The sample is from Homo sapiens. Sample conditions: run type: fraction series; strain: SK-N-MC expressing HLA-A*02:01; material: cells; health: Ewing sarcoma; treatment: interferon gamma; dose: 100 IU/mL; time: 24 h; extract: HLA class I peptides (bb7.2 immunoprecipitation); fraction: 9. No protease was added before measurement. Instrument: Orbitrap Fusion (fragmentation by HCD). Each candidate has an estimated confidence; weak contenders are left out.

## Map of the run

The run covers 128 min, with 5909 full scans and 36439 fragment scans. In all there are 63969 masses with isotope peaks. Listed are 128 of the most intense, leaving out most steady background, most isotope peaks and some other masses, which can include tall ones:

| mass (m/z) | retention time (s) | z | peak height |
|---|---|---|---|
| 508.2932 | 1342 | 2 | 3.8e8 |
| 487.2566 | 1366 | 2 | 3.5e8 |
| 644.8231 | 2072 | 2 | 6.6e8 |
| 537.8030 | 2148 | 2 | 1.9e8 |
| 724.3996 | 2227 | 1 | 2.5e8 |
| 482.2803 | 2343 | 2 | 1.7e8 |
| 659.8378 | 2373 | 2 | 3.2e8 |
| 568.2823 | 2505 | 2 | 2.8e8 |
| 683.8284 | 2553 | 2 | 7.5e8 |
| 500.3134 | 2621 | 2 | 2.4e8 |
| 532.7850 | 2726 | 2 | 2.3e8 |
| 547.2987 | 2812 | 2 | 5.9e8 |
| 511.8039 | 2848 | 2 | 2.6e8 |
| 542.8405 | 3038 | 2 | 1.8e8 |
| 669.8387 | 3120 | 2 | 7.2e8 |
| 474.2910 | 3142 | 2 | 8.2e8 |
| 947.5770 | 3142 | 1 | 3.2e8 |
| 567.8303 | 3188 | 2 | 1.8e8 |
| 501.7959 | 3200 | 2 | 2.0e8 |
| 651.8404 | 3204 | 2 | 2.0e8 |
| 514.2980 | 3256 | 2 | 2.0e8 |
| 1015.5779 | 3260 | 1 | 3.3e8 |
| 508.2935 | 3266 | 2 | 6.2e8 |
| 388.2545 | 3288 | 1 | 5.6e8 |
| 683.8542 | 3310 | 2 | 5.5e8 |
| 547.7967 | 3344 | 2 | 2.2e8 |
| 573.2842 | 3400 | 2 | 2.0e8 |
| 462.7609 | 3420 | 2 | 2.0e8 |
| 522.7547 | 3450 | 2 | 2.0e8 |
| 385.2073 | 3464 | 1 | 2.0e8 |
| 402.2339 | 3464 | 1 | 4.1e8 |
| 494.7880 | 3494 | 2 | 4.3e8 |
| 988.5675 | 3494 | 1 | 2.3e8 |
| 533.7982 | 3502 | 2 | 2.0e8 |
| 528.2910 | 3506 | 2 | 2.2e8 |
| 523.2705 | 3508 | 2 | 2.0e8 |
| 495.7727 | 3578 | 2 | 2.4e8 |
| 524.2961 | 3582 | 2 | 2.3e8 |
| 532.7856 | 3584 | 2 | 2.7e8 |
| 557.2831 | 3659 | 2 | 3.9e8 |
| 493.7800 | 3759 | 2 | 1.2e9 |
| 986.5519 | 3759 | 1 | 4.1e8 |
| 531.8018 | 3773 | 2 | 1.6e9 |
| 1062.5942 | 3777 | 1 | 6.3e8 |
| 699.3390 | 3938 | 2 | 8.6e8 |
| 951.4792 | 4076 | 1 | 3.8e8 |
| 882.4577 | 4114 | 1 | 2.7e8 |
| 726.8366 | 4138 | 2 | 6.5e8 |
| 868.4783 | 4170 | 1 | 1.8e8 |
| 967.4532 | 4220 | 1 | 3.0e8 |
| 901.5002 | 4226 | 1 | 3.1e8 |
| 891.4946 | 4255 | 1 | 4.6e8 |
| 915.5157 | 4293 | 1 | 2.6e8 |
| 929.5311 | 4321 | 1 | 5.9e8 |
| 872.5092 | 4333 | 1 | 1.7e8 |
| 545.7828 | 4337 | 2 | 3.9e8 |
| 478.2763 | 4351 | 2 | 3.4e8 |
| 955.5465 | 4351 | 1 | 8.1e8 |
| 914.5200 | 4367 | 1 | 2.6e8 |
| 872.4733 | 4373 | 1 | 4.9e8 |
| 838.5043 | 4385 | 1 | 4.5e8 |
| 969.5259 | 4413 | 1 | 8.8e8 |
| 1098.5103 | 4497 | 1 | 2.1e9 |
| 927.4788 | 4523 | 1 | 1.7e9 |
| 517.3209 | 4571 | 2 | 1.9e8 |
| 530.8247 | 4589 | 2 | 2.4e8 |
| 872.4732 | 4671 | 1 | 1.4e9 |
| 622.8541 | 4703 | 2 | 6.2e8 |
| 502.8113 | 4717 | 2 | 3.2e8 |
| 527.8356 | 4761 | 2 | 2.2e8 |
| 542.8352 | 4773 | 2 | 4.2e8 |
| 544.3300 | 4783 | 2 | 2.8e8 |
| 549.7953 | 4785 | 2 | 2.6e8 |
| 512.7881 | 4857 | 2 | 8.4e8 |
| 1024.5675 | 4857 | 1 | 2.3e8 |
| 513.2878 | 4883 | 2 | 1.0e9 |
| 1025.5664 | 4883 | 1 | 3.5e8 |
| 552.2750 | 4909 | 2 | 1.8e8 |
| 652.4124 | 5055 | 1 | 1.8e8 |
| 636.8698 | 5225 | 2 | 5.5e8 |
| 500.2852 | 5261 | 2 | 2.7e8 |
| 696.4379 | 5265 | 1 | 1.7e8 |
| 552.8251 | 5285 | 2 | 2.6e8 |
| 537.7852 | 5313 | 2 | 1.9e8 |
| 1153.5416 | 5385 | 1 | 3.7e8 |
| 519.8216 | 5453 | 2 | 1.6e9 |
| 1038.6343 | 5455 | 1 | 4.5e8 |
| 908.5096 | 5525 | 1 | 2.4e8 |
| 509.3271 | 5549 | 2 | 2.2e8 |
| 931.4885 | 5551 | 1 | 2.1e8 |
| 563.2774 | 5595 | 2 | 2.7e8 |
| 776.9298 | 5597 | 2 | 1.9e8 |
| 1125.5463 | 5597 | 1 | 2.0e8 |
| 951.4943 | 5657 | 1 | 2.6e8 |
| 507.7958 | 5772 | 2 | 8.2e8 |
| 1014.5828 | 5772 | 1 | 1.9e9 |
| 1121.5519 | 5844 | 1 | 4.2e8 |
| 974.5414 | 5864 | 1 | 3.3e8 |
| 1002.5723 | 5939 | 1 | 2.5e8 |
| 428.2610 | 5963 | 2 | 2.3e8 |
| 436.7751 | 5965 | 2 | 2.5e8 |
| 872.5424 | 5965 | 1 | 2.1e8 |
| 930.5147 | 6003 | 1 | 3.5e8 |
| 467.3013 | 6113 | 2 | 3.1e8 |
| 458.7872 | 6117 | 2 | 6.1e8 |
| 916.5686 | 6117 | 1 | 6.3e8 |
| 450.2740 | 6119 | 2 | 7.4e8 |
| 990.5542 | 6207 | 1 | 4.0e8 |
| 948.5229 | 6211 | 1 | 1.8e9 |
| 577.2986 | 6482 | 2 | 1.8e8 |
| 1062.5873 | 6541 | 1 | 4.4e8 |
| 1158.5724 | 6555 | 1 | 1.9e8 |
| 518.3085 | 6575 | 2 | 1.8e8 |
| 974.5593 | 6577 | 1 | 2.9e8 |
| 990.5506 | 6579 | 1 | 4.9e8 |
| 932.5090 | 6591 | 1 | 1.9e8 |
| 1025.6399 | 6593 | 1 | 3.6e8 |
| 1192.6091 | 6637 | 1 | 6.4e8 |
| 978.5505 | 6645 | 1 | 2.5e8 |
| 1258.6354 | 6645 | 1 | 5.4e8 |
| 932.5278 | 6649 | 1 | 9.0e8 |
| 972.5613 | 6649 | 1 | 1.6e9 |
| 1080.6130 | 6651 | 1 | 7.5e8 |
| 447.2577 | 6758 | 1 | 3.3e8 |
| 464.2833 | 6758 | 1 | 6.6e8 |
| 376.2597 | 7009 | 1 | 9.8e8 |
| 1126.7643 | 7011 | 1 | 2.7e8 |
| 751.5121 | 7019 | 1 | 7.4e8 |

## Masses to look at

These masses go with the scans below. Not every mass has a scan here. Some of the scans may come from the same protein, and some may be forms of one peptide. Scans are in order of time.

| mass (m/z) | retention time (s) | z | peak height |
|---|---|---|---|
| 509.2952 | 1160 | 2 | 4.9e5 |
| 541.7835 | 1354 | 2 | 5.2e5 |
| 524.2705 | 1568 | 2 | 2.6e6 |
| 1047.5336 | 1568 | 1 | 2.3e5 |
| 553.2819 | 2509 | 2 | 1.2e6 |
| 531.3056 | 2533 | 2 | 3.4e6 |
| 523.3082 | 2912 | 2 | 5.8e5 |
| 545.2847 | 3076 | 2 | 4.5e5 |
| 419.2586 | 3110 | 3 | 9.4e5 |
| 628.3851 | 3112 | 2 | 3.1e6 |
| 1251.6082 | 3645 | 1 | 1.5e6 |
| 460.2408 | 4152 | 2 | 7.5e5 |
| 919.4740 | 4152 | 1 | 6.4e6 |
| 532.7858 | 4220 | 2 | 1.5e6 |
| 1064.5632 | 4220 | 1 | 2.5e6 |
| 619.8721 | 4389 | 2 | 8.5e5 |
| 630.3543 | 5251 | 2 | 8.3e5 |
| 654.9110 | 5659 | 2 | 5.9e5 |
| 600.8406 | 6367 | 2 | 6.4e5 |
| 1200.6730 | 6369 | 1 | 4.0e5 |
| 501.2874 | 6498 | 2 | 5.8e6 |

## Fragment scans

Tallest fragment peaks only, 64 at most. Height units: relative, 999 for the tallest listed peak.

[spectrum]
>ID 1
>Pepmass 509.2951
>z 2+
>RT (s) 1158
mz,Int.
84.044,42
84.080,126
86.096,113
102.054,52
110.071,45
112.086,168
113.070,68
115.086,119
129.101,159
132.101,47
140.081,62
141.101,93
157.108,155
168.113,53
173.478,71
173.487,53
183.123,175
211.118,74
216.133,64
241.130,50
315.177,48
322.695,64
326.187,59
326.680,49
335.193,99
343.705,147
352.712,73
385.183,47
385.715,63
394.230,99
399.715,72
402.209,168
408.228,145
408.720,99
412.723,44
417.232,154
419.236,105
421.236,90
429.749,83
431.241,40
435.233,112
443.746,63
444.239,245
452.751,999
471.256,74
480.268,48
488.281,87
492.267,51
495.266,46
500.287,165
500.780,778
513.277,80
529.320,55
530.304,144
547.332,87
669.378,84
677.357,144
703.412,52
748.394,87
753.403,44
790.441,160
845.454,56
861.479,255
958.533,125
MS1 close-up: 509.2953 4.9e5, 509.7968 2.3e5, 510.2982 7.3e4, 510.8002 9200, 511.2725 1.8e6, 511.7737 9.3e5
Ranked matches:
1) RASSKREAL (prob. 99%)
Source protein: Angiomotin-like protein 2 (AMOTL2, Q9Y2J4)
Peak identities: 84.04 imm E-H2O, 84.08 imm K-NH3, 86.10 imm L/I, 102.05 imm E, 112.09 imm R-NH3, 132.10 y1+, 211.12 b2-NH3+, 216.13 int. SK, 315.18 b3+, 335.19 b6-NH3++, 343.71 b6++, 385.18 b4-NH3+, 399.72 b7-NH3++, 402.21 b4+, 408.23 b7++, 431.24 y8++, 435.23 b8-NH3++, 443.75 b8++, 471.26 y4-NH3+, 488.28 y4+, 500.29 precursor-H2O++, 500.78 precursor-NH3++, 513.28 b5-NH3+, 530.30 b5+, 669.38 b6-NH3+, 703.41 y6+, 790.44 y7+, 861.48 y8+

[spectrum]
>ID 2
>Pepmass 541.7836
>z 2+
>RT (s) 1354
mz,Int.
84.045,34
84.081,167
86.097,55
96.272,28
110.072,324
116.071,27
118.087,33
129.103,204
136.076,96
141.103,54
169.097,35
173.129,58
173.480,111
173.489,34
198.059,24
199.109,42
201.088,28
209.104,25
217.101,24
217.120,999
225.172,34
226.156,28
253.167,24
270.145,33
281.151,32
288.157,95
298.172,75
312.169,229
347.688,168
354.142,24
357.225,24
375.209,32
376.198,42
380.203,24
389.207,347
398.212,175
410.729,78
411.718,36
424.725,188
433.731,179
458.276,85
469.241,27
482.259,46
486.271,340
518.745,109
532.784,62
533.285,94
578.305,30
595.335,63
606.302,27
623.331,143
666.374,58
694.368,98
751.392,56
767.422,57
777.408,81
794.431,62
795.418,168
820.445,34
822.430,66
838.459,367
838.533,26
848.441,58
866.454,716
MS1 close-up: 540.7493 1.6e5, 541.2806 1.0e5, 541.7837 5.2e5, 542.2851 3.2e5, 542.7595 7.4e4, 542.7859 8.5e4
Ranked matches:
1) RLSEHATAPT (prob. 98%)
Source protein: Deoxyuridine 5'-triphosphate nucleotidohydrolase, mitochondrial (DUT, P33316)
Peak identities: 84.05 imm E-H2O, 86.10 imm L/I, 110.07 imm H, 141.10 int. AP-CO, 169.10 int. AP, 199.11 y2-H2O+, 209.10 int. HA, 217.12 y2+, 253.17 b2-NH3+, 270.15 y3-H2O+, 288.16 y3+, 312.17 b5++, 347.69 b6++, 354.14 int. SEH, 357.23 b3+, 389.21 y4+, 398.21 b7++, 424.73 b8-H2O++, 433.73 b8++, 458.28 a4+, 469.24 b4-NH3+, 482.26 b9++, 486.27 b4+, 532.78 precursor-H2O++, 595.34 a5+, 606.30 b5-NH3+, 623.33 b5+, 666.37 a6+, 694.37 b6+, 767.42 a7+, 777.41 b7-H2O+, 795.42 b7+, 838.46 a8+, 848.44 b8-H2O+, 866.45 b8+

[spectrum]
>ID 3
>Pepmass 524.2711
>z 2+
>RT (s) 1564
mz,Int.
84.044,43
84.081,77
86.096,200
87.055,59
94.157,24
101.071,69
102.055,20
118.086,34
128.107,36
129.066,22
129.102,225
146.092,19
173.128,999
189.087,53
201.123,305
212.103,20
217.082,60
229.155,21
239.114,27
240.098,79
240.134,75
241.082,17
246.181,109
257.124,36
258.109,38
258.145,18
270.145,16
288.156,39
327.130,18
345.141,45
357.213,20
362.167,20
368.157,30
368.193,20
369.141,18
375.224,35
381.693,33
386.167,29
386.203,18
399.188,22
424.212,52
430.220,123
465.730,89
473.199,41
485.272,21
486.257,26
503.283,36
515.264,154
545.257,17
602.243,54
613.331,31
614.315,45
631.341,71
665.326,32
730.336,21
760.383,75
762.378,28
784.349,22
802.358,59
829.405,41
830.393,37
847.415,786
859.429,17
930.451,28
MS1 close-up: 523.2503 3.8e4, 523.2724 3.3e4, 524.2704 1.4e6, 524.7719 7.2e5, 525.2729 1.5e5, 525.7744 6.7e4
Ranked matches:
1) SLSEQQEKV (prob. 99%)
Source protein: Protein bicaudal D homolog 2 (BICD2, Q8TD16)
Peak identities: 84.04 imm E-H2O, 84.08 imm K-NH3, 86.10 imm L/I, 101.07 imm Q, 102.06 imm E, 118.09 y1+, 173.13 a2+, 189.09 int. SE-CO, 201.12 b2+, 217.08 int. SE, 229.16 y2-NH3+, 240.10 int. EQ-H2O, 240.13 int. EK-H2O, 246.18 y2+, 257.12 int. QQ, 258.11 int. EQ, 258.15 int. EK, 270.15 b3-H2O+, 288.16 b3+, 327.13 int. SEQ-H2O, 345.14 int. SEQ, 357.21 y3-H2O+, 368.16 int. EQQ-H2O, 368.19 int. QEK-H2O, 375.22 y3+, 386.17 int. EQQ, 386.20 int. QEK, 399.19 b4-H2O+, 424.21 y7++, 465.73 b8++, 473.20 int. SEQQ, 485.27 y4-H2O+, 486.26 y4-NH3+, 503.28 y4+, 515.26 precursor-H2O++, 545.26 b5+, 613.33 y5-H2O+, 614.32 y5-NH3+, 631.34 y5+, 760.38 y6+, 784.35 b7-H2O+, 802.36 b7+, 829.41 y7-H2O+, 830.39 y7-NH3+, 847.42 y7+, 930.45 b8+

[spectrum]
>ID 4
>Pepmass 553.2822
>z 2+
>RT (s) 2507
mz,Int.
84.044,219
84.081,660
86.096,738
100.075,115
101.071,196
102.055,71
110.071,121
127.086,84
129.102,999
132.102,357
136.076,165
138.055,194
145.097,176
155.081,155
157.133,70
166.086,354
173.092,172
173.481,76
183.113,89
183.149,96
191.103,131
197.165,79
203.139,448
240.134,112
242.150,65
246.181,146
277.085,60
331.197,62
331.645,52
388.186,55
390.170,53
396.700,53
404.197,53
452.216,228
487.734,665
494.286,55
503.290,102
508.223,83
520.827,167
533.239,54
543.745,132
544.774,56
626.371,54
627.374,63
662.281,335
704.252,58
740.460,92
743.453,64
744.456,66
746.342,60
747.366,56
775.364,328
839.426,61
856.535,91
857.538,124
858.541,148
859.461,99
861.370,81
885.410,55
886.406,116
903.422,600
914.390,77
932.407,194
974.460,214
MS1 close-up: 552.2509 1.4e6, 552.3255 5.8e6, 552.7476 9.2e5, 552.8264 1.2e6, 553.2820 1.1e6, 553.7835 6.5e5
Ranked matches:
1) KQM(+15.99)EELQAL (prob. 99%)
Source protein: Small kinetochore-associated protein (KNSTRN, Q9Y448)
Peak identities: 84.04 imm E-H2O, 84.08 imm K-NH3, 86.10 imm L/I, 101.07 imm Q, 102.06 imm E, 132.10 y1+, 203.14 y2+, 240.13 b2-NH3+, 242.15 int. LQ, 277.09 int. M(+15.99)E, 331.20 y3+, 331.65 b5++, 388.19 b6++, 404.20 b3+, 452.22 b7++, 487.73 b8++, 533.24 b4+, 662.28 b5+, 747.37 a6+, 775.36 b6+, 839.43 b7-CH4SO+, 885.41 b7-H2O+, 903.42 b7+, 974.46 b8+

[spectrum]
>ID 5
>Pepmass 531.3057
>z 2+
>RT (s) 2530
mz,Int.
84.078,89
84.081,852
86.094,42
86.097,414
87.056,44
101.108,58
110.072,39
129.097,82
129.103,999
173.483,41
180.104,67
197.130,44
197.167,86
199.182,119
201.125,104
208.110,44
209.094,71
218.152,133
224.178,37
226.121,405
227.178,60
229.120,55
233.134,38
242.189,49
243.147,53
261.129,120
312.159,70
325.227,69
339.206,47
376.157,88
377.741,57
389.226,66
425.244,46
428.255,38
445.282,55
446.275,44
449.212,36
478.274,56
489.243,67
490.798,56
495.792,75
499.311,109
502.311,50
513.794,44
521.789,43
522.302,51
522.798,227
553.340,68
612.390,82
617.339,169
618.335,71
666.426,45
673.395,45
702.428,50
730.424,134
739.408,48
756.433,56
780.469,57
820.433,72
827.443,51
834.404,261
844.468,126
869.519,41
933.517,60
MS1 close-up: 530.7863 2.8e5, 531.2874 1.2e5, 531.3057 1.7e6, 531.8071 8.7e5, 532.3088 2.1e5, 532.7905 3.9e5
Ranked matches:
1) KLM(+15.99)LDLNKA (prob. 99%)
Source protein: Trifunctional enzyme subunit beta, mitochondrial (HADHB, P55084)
Peak identities: 84.08 imm K-NH3, 86.10 imm L/I, 87.06 imm N, 101.11 a1+, 201.13 y2-NH3+, 218.15 y2+, 224.18 b2-H2O+, 242.19 b2+, 243.15 b4-NH3++, 325.23 b3-CH4SO+, 376.16 int. M(+15.99)LD, 389.23 b3+, 428.26 y4-NH3+, 445.28 y4+, 478.27 b8-NH3++, 489.24 int. LM(+15.99)LD, 499.31 precursor-CH4SO++, 502.31 b4+, 522.30 precursor-H2O++, 522.80 precursor-NH3++, 553.34 b5-CH4SO+, 617.34 b5+, 666.43 b6-CH4SO+, 673.40 y6+, 702.43 a6+, 730.42 b6+, 756.43 y7-CH4SO+, 780.47 b7-CH4SO+, 820.43 y7+, 827.44 b7-NH3+, 844.47 b7+, 869.52 y8-CH4SO+, 933.52 y8+

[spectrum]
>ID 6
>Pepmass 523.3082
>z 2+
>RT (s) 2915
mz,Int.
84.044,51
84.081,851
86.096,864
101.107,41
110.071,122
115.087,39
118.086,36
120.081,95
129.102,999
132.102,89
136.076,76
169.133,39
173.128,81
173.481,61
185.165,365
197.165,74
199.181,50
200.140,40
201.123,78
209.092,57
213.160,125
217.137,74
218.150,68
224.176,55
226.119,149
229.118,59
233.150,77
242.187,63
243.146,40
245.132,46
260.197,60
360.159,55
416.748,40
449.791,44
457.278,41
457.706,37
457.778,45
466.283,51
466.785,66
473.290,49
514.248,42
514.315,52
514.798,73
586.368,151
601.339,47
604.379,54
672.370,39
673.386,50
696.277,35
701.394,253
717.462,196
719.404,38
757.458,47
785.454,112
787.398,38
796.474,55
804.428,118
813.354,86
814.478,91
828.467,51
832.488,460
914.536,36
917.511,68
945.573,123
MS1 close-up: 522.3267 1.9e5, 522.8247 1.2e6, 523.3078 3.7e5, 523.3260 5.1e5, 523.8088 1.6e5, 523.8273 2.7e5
Compared with scan 5, the neutral mass is about 15.99 Da lighter. Shared peaks include scan 5's b2+, y2+ and y6+. Moved by the same mass: that scan's b5+ to 601.34, b7+ to 828.47, y7+ to 804.43, y8+ to 917.51.
Ranked matches:
1) KLMLDLNKA (prob. 99%)
Source protein: Trifunctional enzyme subunit beta, mitochondrial (HADHB, P55084)
Peak identities: 84.08 imm K-NH3, 86.10 imm L/I, 101.11 a1+, 200.14 y2-H2O+, 201.12 y2-NH3+, 218.15 y2+, 224.18 b2-H2O+, 242.19 b2+, 360.16 int. MLD, 514.80 precursor-NH3++, 601.34 b5+, 673.39 y6+, 787.40 y7-NH3+, 804.43 y7+, 828.47 b7+, 917.51 y8+
Probable second peptide in the scan: VLDSRTLKL (2+, m/z 522.83): 132.10 y1+, 213.16 b2+, 260.20 y2+, 672.37 b6+, 717.46 y6+, 785.45 b7+, 832.49 y7+, 945.57 y8+

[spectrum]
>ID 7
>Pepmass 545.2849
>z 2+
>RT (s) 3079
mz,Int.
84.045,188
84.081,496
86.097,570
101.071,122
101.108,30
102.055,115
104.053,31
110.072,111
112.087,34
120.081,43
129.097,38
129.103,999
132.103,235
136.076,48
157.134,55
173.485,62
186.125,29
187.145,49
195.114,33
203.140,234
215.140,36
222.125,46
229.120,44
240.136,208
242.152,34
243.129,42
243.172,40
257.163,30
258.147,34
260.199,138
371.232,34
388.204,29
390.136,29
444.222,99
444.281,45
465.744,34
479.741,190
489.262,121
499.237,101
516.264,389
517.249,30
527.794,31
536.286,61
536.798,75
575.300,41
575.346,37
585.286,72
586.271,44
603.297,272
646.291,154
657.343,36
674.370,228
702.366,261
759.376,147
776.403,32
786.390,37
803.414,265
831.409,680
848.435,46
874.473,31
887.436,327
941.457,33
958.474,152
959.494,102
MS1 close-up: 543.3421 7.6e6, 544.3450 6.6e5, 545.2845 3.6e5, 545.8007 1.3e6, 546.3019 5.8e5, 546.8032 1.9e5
Compared with scan 4, this peptide measures about 15.99 Da lighter. Shared peaks include that scan's y1+ and y2+. Shifted by that mass: scan 4's b3+ to 388.20, b4+ to 517.25, b5+ to 646.29, b6+ to 759.38, b7+ to 887.44.
Ranked matches:
1) KQMEELQAL (prob. 99%)
Source protein: Small kinetochore-associated protein (KNSTRN, Q9Y448)
Peak identities: 84.05 imm E-H2O, 84.08 imm K-NH3, 86.10 imm L/I, 101.07 imm Q, 101.11 a1+, 102.06 imm E, 104.05 imm M, 132.10 y1+, 203.14 y2+, 240.14 b2-NH3+, 257.16 b2+, 388.20 b3+, 390.14 int. MEE, 444.22 b7++, 444.28 y4+, 479.74 b8++, 499.24 b4-H2O+, 517.25 b4+, 536.29 precursor-H2O++, 646.29 b5+, 702.37 y6+, 759.38 b6+, 887.44 b7+, 958.47 b8+

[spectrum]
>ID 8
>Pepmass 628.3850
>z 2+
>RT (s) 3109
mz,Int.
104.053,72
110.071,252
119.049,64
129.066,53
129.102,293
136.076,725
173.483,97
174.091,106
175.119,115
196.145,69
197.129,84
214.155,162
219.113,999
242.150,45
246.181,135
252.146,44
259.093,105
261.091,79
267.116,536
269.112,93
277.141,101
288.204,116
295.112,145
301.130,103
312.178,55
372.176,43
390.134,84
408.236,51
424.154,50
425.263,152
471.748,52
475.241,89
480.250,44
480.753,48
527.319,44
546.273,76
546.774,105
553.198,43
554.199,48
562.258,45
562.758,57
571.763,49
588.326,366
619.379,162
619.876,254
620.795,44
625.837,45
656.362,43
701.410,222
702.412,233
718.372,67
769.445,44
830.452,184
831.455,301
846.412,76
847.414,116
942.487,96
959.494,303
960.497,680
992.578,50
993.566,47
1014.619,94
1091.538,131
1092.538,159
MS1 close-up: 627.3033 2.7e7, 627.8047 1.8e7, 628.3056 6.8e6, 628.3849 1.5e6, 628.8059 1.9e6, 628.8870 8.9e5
Ranked matches:
1) QILEKDAVIKV (prob. 55%)
2) something unlisted (prob. 45%)
Source protein: Angiomotin-like protein 2 (AMOTL2, Q9Y2J4), if the peptide is right
Peak identities: 214.16 a2+, 242.15 b2+, 246.18 y2+, 619.38 precursor-H2O++, 619.88 precursor-NH3++, 992.58 b9-H2O+, 993.57 b9-NH3+, 1014.62 y9+
Probable second peptide in the scan: YMEEIYHRI (2+, m/z 627.30): 288.20 y2+, 295.11 b2+, 424.15 b3+, 425.26 y3+, 553.20 b4+, 588.33 y4+, 701.41 y5+, 830.45 y6+, 959.49 y7+

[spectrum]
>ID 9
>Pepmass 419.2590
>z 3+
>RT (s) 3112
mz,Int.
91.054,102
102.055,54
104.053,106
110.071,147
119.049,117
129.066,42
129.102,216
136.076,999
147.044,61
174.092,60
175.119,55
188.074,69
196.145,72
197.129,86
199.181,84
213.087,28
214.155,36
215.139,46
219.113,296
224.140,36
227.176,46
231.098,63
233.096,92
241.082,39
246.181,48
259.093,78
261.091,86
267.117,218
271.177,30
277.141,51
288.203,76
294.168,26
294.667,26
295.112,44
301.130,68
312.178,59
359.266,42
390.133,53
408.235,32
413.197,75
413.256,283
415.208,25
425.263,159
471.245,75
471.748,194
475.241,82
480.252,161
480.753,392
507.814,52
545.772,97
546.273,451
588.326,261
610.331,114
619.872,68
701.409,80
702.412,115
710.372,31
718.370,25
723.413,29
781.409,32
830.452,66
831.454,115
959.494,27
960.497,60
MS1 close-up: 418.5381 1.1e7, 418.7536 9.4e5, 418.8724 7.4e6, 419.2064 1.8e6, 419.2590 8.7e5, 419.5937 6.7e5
Ranked matches:
1) QILEKDAVIKV (prob. 90%)
Source protein: Angiomotin-like protein 2 (AMOTL2, Q9Y2J4)
Peak identities: 102.06 imm E, 214.16 a2+, 224.14 b2-H2O+, 246.18 y2+, 359.27 y3+, 413.26 precursor-H2O+++, 507.81 y9++, 710.37 b6-NH3+, 781.41 b7-NH3+
Probable second peptide in the scan: YMEEIYHRI (3+, m/z 418.54): 288.20 y2+, 295.11 b2+, 425.26 y3+, 588.33 y4+, 701.41 y5+, 830.45 y6+, 959.49 y7+

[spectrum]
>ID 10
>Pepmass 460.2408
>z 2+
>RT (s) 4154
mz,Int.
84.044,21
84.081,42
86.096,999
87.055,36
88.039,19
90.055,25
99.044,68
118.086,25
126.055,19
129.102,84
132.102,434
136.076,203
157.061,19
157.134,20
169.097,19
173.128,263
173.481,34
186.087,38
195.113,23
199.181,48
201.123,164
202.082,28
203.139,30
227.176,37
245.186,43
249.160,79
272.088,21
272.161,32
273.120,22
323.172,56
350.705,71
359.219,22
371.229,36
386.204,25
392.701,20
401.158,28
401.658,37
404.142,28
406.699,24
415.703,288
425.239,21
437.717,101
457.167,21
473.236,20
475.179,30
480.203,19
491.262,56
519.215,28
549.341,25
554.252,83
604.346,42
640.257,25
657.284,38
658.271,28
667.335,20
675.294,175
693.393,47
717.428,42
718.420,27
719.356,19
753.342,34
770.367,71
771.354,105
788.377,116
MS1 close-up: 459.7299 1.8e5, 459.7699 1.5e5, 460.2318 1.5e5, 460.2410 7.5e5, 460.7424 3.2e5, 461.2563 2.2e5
Ranked matches:
1) SLANSSDLL (prob. 99%)
Source protein: Proenkephalin-A (PENK, P01210)
Peak identities: 86.10 imm L/I, 87.06 imm N, 88.04 imm D, 132.10 y1+, 173.13 a2+, 186.09 int. AN, 201.12 b2+, 202.08 int. NS, 227.18 y2-H2O+, 245.19 y2+, 272.16 b3+, 273.12 int. ANS, 386.20 b4+, 404.14 int. NSSD, 473.24 b5+, 657.28 b7-H2O+, 658.27 b7-NH3+, 675.29 b7+, 719.36 y7+, 770.37 b8-H2O+, 771.35 b8-NH3+, 788.38 b8+

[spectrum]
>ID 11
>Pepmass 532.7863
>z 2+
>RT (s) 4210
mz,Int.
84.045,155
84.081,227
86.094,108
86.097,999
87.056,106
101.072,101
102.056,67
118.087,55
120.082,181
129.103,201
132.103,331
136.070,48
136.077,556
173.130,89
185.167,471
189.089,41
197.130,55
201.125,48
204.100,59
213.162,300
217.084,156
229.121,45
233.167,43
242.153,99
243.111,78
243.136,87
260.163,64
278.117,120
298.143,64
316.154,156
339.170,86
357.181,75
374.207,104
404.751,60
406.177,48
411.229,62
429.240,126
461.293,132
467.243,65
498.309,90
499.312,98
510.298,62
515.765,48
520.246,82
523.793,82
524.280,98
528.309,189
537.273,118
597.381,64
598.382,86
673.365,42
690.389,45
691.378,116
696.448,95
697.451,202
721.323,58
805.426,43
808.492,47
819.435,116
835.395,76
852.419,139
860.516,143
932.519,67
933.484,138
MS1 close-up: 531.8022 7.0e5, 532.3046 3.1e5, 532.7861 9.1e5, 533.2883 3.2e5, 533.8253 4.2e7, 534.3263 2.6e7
Ranked matches:
1) LVSEVYNQL (prob. 99%)
Source protein: Cullin-4B (CUL4B, Q13620)
Peak identities: 84.05 imm E-H2O, 86.10 imm L/I, 87.06 imm N, 101.07 imm Q, 102.06 imm E, 132.10 y1+, 136.08 imm Y, 185.17 a2+, 189.09 int. SE-CO, 201.13 int. EV-CO, 213.16 b2+, 217.08 int. SE, 229.12 int. EV, 242.15 y2-H2O+, 243.11 int. NQ, 243.14 y2-NH3+, 260.16 y2+, 278.12 int. YN, 298.14 int. VSE-H2O, 316.15 int. VSE, 357.18 y3-NH3+, 374.21 y3+, 406.18 int. YNQ, 411.23 b4-H2O+, 429.24 b4+, 510.30 b5-H2O+, 520.25 y4-NH3+, 524.28 precursor-NH3++, 528.31 b5+, 537.27 y4+, 673.37 b6-H2O+, 691.38 b6+, 805.43 b7+, 835.40 y7-NH3+, 852.42 y7+, 933.48 b8+

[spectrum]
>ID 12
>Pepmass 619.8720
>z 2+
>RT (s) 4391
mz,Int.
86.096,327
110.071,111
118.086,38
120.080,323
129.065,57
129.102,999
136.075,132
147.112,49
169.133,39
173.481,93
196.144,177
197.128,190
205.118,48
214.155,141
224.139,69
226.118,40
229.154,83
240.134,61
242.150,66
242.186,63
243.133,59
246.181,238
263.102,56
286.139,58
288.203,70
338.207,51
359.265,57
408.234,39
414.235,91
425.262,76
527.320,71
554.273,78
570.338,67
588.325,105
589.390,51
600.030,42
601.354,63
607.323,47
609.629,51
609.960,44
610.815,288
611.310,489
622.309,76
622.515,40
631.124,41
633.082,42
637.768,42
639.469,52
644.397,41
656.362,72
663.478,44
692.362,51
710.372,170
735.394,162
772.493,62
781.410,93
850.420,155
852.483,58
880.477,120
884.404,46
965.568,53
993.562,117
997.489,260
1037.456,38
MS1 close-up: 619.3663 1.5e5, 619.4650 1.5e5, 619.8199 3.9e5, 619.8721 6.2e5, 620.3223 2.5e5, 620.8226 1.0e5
Ranked matches:
1) (-17.03)-QILEKDAVIKV (prob. 99%)
Source protein: Angiomotin-like protein 2 (AMOTL2, Q9Y2J4)
Peak identities: 86.10 imm L/I, 118.09 y1+, 197.13 a2+, 229.15 y2-NH3+, 246.18 y2+, 286.14 int. DAV, 338.21 b3+, 359.27 y3+, 414.24 int. KDAV, 644.40 y6+, 692.36 b6-H2O+, 710.37 b6+, 772.49 y7+, 781.41 b7+, 852.48 a8+, 880.48 b8+, 965.57 a9+, 993.56 b9+

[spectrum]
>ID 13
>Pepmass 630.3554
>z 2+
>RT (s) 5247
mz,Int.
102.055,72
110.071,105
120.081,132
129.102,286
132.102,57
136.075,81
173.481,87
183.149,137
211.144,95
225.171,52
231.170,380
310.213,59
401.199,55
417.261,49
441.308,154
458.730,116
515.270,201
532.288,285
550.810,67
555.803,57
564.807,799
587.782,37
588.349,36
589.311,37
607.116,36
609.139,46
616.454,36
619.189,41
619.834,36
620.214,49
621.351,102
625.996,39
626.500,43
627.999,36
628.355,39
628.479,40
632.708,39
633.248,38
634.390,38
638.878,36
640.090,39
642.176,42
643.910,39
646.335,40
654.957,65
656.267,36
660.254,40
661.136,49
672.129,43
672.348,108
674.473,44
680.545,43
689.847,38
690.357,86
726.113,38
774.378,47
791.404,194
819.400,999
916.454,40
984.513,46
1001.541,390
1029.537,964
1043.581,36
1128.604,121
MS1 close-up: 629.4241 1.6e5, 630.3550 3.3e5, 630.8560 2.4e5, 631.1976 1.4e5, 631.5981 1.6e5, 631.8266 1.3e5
Ranked matches:
1) RLFDGTEPIVL (prob. 99%)
Source protein: BTB/POZ domain-containing protein KCTD1 (KCTD1, Q719H9)
Peak identities: 102.06 imm E, 120.08 imm F, 132.10 y1+, 183.15 int. PI-CO, 211.14 int. PI, 231.17 y2+, 310.21 int. PIV, 401.20 b7-H2O++, 417.26 b3+, 441.31 y4+, 458.73 b8++, 515.27 b9++, 532.29 b4+, 555.80 b10-H2O++, 564.81 b10++, 589.31 b5+, 621.35 precursor-H2O++, 672.35 b6-H2O+, 690.36 b6+, 791.40 a7+, 819.40 b7+, 916.45 b8+, 1001.54 a9+, 1029.54 b9+, 1128.60 b10+

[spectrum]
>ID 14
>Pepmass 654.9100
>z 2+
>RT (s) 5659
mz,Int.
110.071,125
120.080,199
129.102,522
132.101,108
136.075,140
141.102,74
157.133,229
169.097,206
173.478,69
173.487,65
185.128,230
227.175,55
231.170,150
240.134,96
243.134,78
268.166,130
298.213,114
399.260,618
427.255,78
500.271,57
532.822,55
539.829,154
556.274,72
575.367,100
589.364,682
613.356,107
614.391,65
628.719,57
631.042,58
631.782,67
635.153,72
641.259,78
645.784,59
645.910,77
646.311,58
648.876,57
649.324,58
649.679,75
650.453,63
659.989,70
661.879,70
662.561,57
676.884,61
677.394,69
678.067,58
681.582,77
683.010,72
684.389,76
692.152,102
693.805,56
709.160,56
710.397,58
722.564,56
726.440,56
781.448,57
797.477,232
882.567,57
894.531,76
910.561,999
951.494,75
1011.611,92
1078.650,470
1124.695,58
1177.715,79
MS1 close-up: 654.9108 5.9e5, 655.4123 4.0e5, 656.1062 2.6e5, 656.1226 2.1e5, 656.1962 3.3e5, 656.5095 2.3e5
Ranked matches:
1) ALLEEKLLPAVL (prob. 99%)
Source protein: Metaxin-3 (MTX3, Q5HYI7)
Peak identities: 132.10 y1+, 141.10 int. PA-CO, 157.13 a2+, 169.10 int. PA, 185.13 b2+, 227.18 int. LL, 231.17 y2+, 243.13 int. LE, 268.17 int. PAV, 298.21 b3+, 399.26 y4+, 427.26 b4+, 500.27 int. LEEK, 539.83 b10++, 589.36 b11++, 645.91 precursor-H2O++, 684.39 b6+, 797.48 b7+, 882.57 y8+, 910.56 b8+, 1011.61 y9+, 1078.65 b10+, 1124.70 y10+, 1177.72 b11+

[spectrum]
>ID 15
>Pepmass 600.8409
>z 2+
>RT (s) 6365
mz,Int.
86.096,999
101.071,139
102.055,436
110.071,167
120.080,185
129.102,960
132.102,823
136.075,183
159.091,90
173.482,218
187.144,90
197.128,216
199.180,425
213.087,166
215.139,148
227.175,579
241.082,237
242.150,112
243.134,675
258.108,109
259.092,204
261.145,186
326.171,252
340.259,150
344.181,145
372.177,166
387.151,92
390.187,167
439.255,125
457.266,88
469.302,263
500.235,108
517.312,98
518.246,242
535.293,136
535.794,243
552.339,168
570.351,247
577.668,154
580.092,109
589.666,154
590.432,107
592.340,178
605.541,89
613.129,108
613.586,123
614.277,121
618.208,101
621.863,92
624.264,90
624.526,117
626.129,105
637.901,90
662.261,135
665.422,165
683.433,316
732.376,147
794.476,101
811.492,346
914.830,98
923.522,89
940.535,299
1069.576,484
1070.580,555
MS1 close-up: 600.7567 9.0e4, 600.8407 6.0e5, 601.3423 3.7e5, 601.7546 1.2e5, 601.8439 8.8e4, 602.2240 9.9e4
Ranked matches:
1) LLLETLQEEL (prob. 99%)
Source protein: Small kinetochore-associated protein (KNSTRN, Q9Y448)
Peak identities: 86.10 imm L/I, 101.07 imm Q, 102.06 imm E, 132.10 y1+, 187.14 int. TL-CO, 197.13 int. TL-H2O, 199.18 a2+, 215.14 int. TL, 227.18 b2+, 241.08 int. EE-H2O, 242.15 int. LQ, 243.13 y2-H2O+, 258.11 int. QE, 259.09 int. EE, 261.15 y2+, 326.17 int. LET-H2O, 340.26 b3+, 344.18 int. LET, 372.18 y3-H2O+, 387.15 int. QEE, 390.19 y3+, 457.27 int. LLET, 469.30 b4+, 500.24 y4-H2O+, 518.25 y4+, 552.34 b5-H2O+, 570.35 b5+, 665.42 b6-H2O+, 683.43 b6+, 732.38 y6+, 811.49 b7+, 940.54 b8+, 1069.58 b9+, 1070.58 b9+ isotope

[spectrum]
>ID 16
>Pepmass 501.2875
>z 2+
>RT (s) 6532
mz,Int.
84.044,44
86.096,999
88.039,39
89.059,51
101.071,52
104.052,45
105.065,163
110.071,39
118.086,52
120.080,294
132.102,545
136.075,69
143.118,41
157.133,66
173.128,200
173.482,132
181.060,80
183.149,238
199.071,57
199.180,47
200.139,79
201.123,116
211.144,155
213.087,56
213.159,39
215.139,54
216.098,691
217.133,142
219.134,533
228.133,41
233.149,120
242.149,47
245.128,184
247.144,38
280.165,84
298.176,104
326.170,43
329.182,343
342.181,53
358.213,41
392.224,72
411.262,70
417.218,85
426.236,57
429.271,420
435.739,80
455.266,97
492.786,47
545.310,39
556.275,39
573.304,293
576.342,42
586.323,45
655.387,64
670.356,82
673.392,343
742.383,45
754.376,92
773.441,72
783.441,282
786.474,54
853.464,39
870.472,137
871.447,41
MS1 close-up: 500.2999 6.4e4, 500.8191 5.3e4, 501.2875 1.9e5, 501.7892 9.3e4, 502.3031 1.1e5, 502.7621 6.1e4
Ranked matches:
1) SQIPFPLSL (prob. 99%)
Source protein: Metaxin-3 (MTX3, Q5HYI7)
Peak identities: 84.04 imm Q-NH3, 86.10 imm L/I, 101.07 imm Q, 120.08 imm F, 132.10 y1+, 183.15 int. IP-CO, 199.07 b2-NH3+, 201.12 y2-H2O+, 211.14 int. IP, 216.10 b2+, 217.13 int. PF-CO, 219.13 y2+, 242.15 int. QI, 245.13 int. PF, 280.17 int. PLS-H2O, 298.18 int. PLS, 329.18 b3+, 342.18 int. PFP, 358.21 int. IPF, 411.26 y4-H2O+, 426.24 b4+, 429.27 y4+, 455.27 int. IPFP, 545.31 a5+, 556.28 b5-NH3+, 573.30 b5+, 576.34 y5+, 655.39 y6-H2O+, 670.36 b6+, 673.39 y6+, 783.44 b7+, 786.47 y7+, 870.47 b8+

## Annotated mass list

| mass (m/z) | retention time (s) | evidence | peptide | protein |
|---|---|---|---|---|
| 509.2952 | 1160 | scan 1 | RASSKREAL | AMOTL2 |
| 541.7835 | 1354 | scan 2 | RLSEHATAPT | DUT |
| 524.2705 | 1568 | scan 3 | SLSEQQEKV | BICD2 |
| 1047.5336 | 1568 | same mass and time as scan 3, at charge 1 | SLSEQQEKV | BICD2 |
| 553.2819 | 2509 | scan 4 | KQM(+15.99)EELQAL | KNSTRN |
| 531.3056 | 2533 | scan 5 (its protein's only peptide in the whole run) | KLM(+15.99)LDLNKA | HADHB (rests on one peptide) |
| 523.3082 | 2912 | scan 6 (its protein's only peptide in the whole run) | KLMLDLNKA | HADHB (rests on one peptide) |
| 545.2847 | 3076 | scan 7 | KQMEELQAL | KNSTRN |
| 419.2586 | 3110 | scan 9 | QILEKDAVIKV | AMOTL2 |
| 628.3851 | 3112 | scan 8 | QILEKDAVIKV (uncertain) | AMOTL2, if the peptide is right |
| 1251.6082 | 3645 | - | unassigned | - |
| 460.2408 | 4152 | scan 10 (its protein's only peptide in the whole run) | SLANSSDLL | PENK (rests on one peptide) |
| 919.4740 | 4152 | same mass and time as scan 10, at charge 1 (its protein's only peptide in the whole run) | SLANSSDLL | PENK (rests on one peptide) |
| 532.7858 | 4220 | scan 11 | LVSEVYNQL | CUL4B |
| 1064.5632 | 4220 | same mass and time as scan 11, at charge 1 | LVSEVYNQL | CUL4B |
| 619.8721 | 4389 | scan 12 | (-17.03)-QILEKDAVIKV | AMOTL2 |
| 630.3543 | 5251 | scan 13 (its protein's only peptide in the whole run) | RLFDGTEPIVL | KCTD1 (rests on one peptide) |
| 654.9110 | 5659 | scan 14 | ALLEEKLLPAVL | MTX3 |
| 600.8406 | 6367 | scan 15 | LLLETLQEEL | KNSTRN |
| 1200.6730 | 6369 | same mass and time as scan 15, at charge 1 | LLLETLQEEL | KNSTRN |
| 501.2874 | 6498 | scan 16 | SQIPFPLSL | MTX3 |

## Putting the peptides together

- Scans 1, 9 and 12: 2 peptides of Angiomotin-like protein 2 (AMOTL2, Q9Y2J4). These scans cover residues 364-372 and 635-645 of its 779 residues. Scan 8 may belong here too.
- Scans 4, 7 and 15: 2 peptides of Small kinetochore-associated protein (KNSTRN, Q9Y448). These scans cover residues 250-259 and 268-276 of its 316 residues.
- Scans 14 and 16: 2 peptides of Metaxin-3 (MTX3, Q5HYI7). These scans cover residues 97-108 and 128-136 of its 312 residues.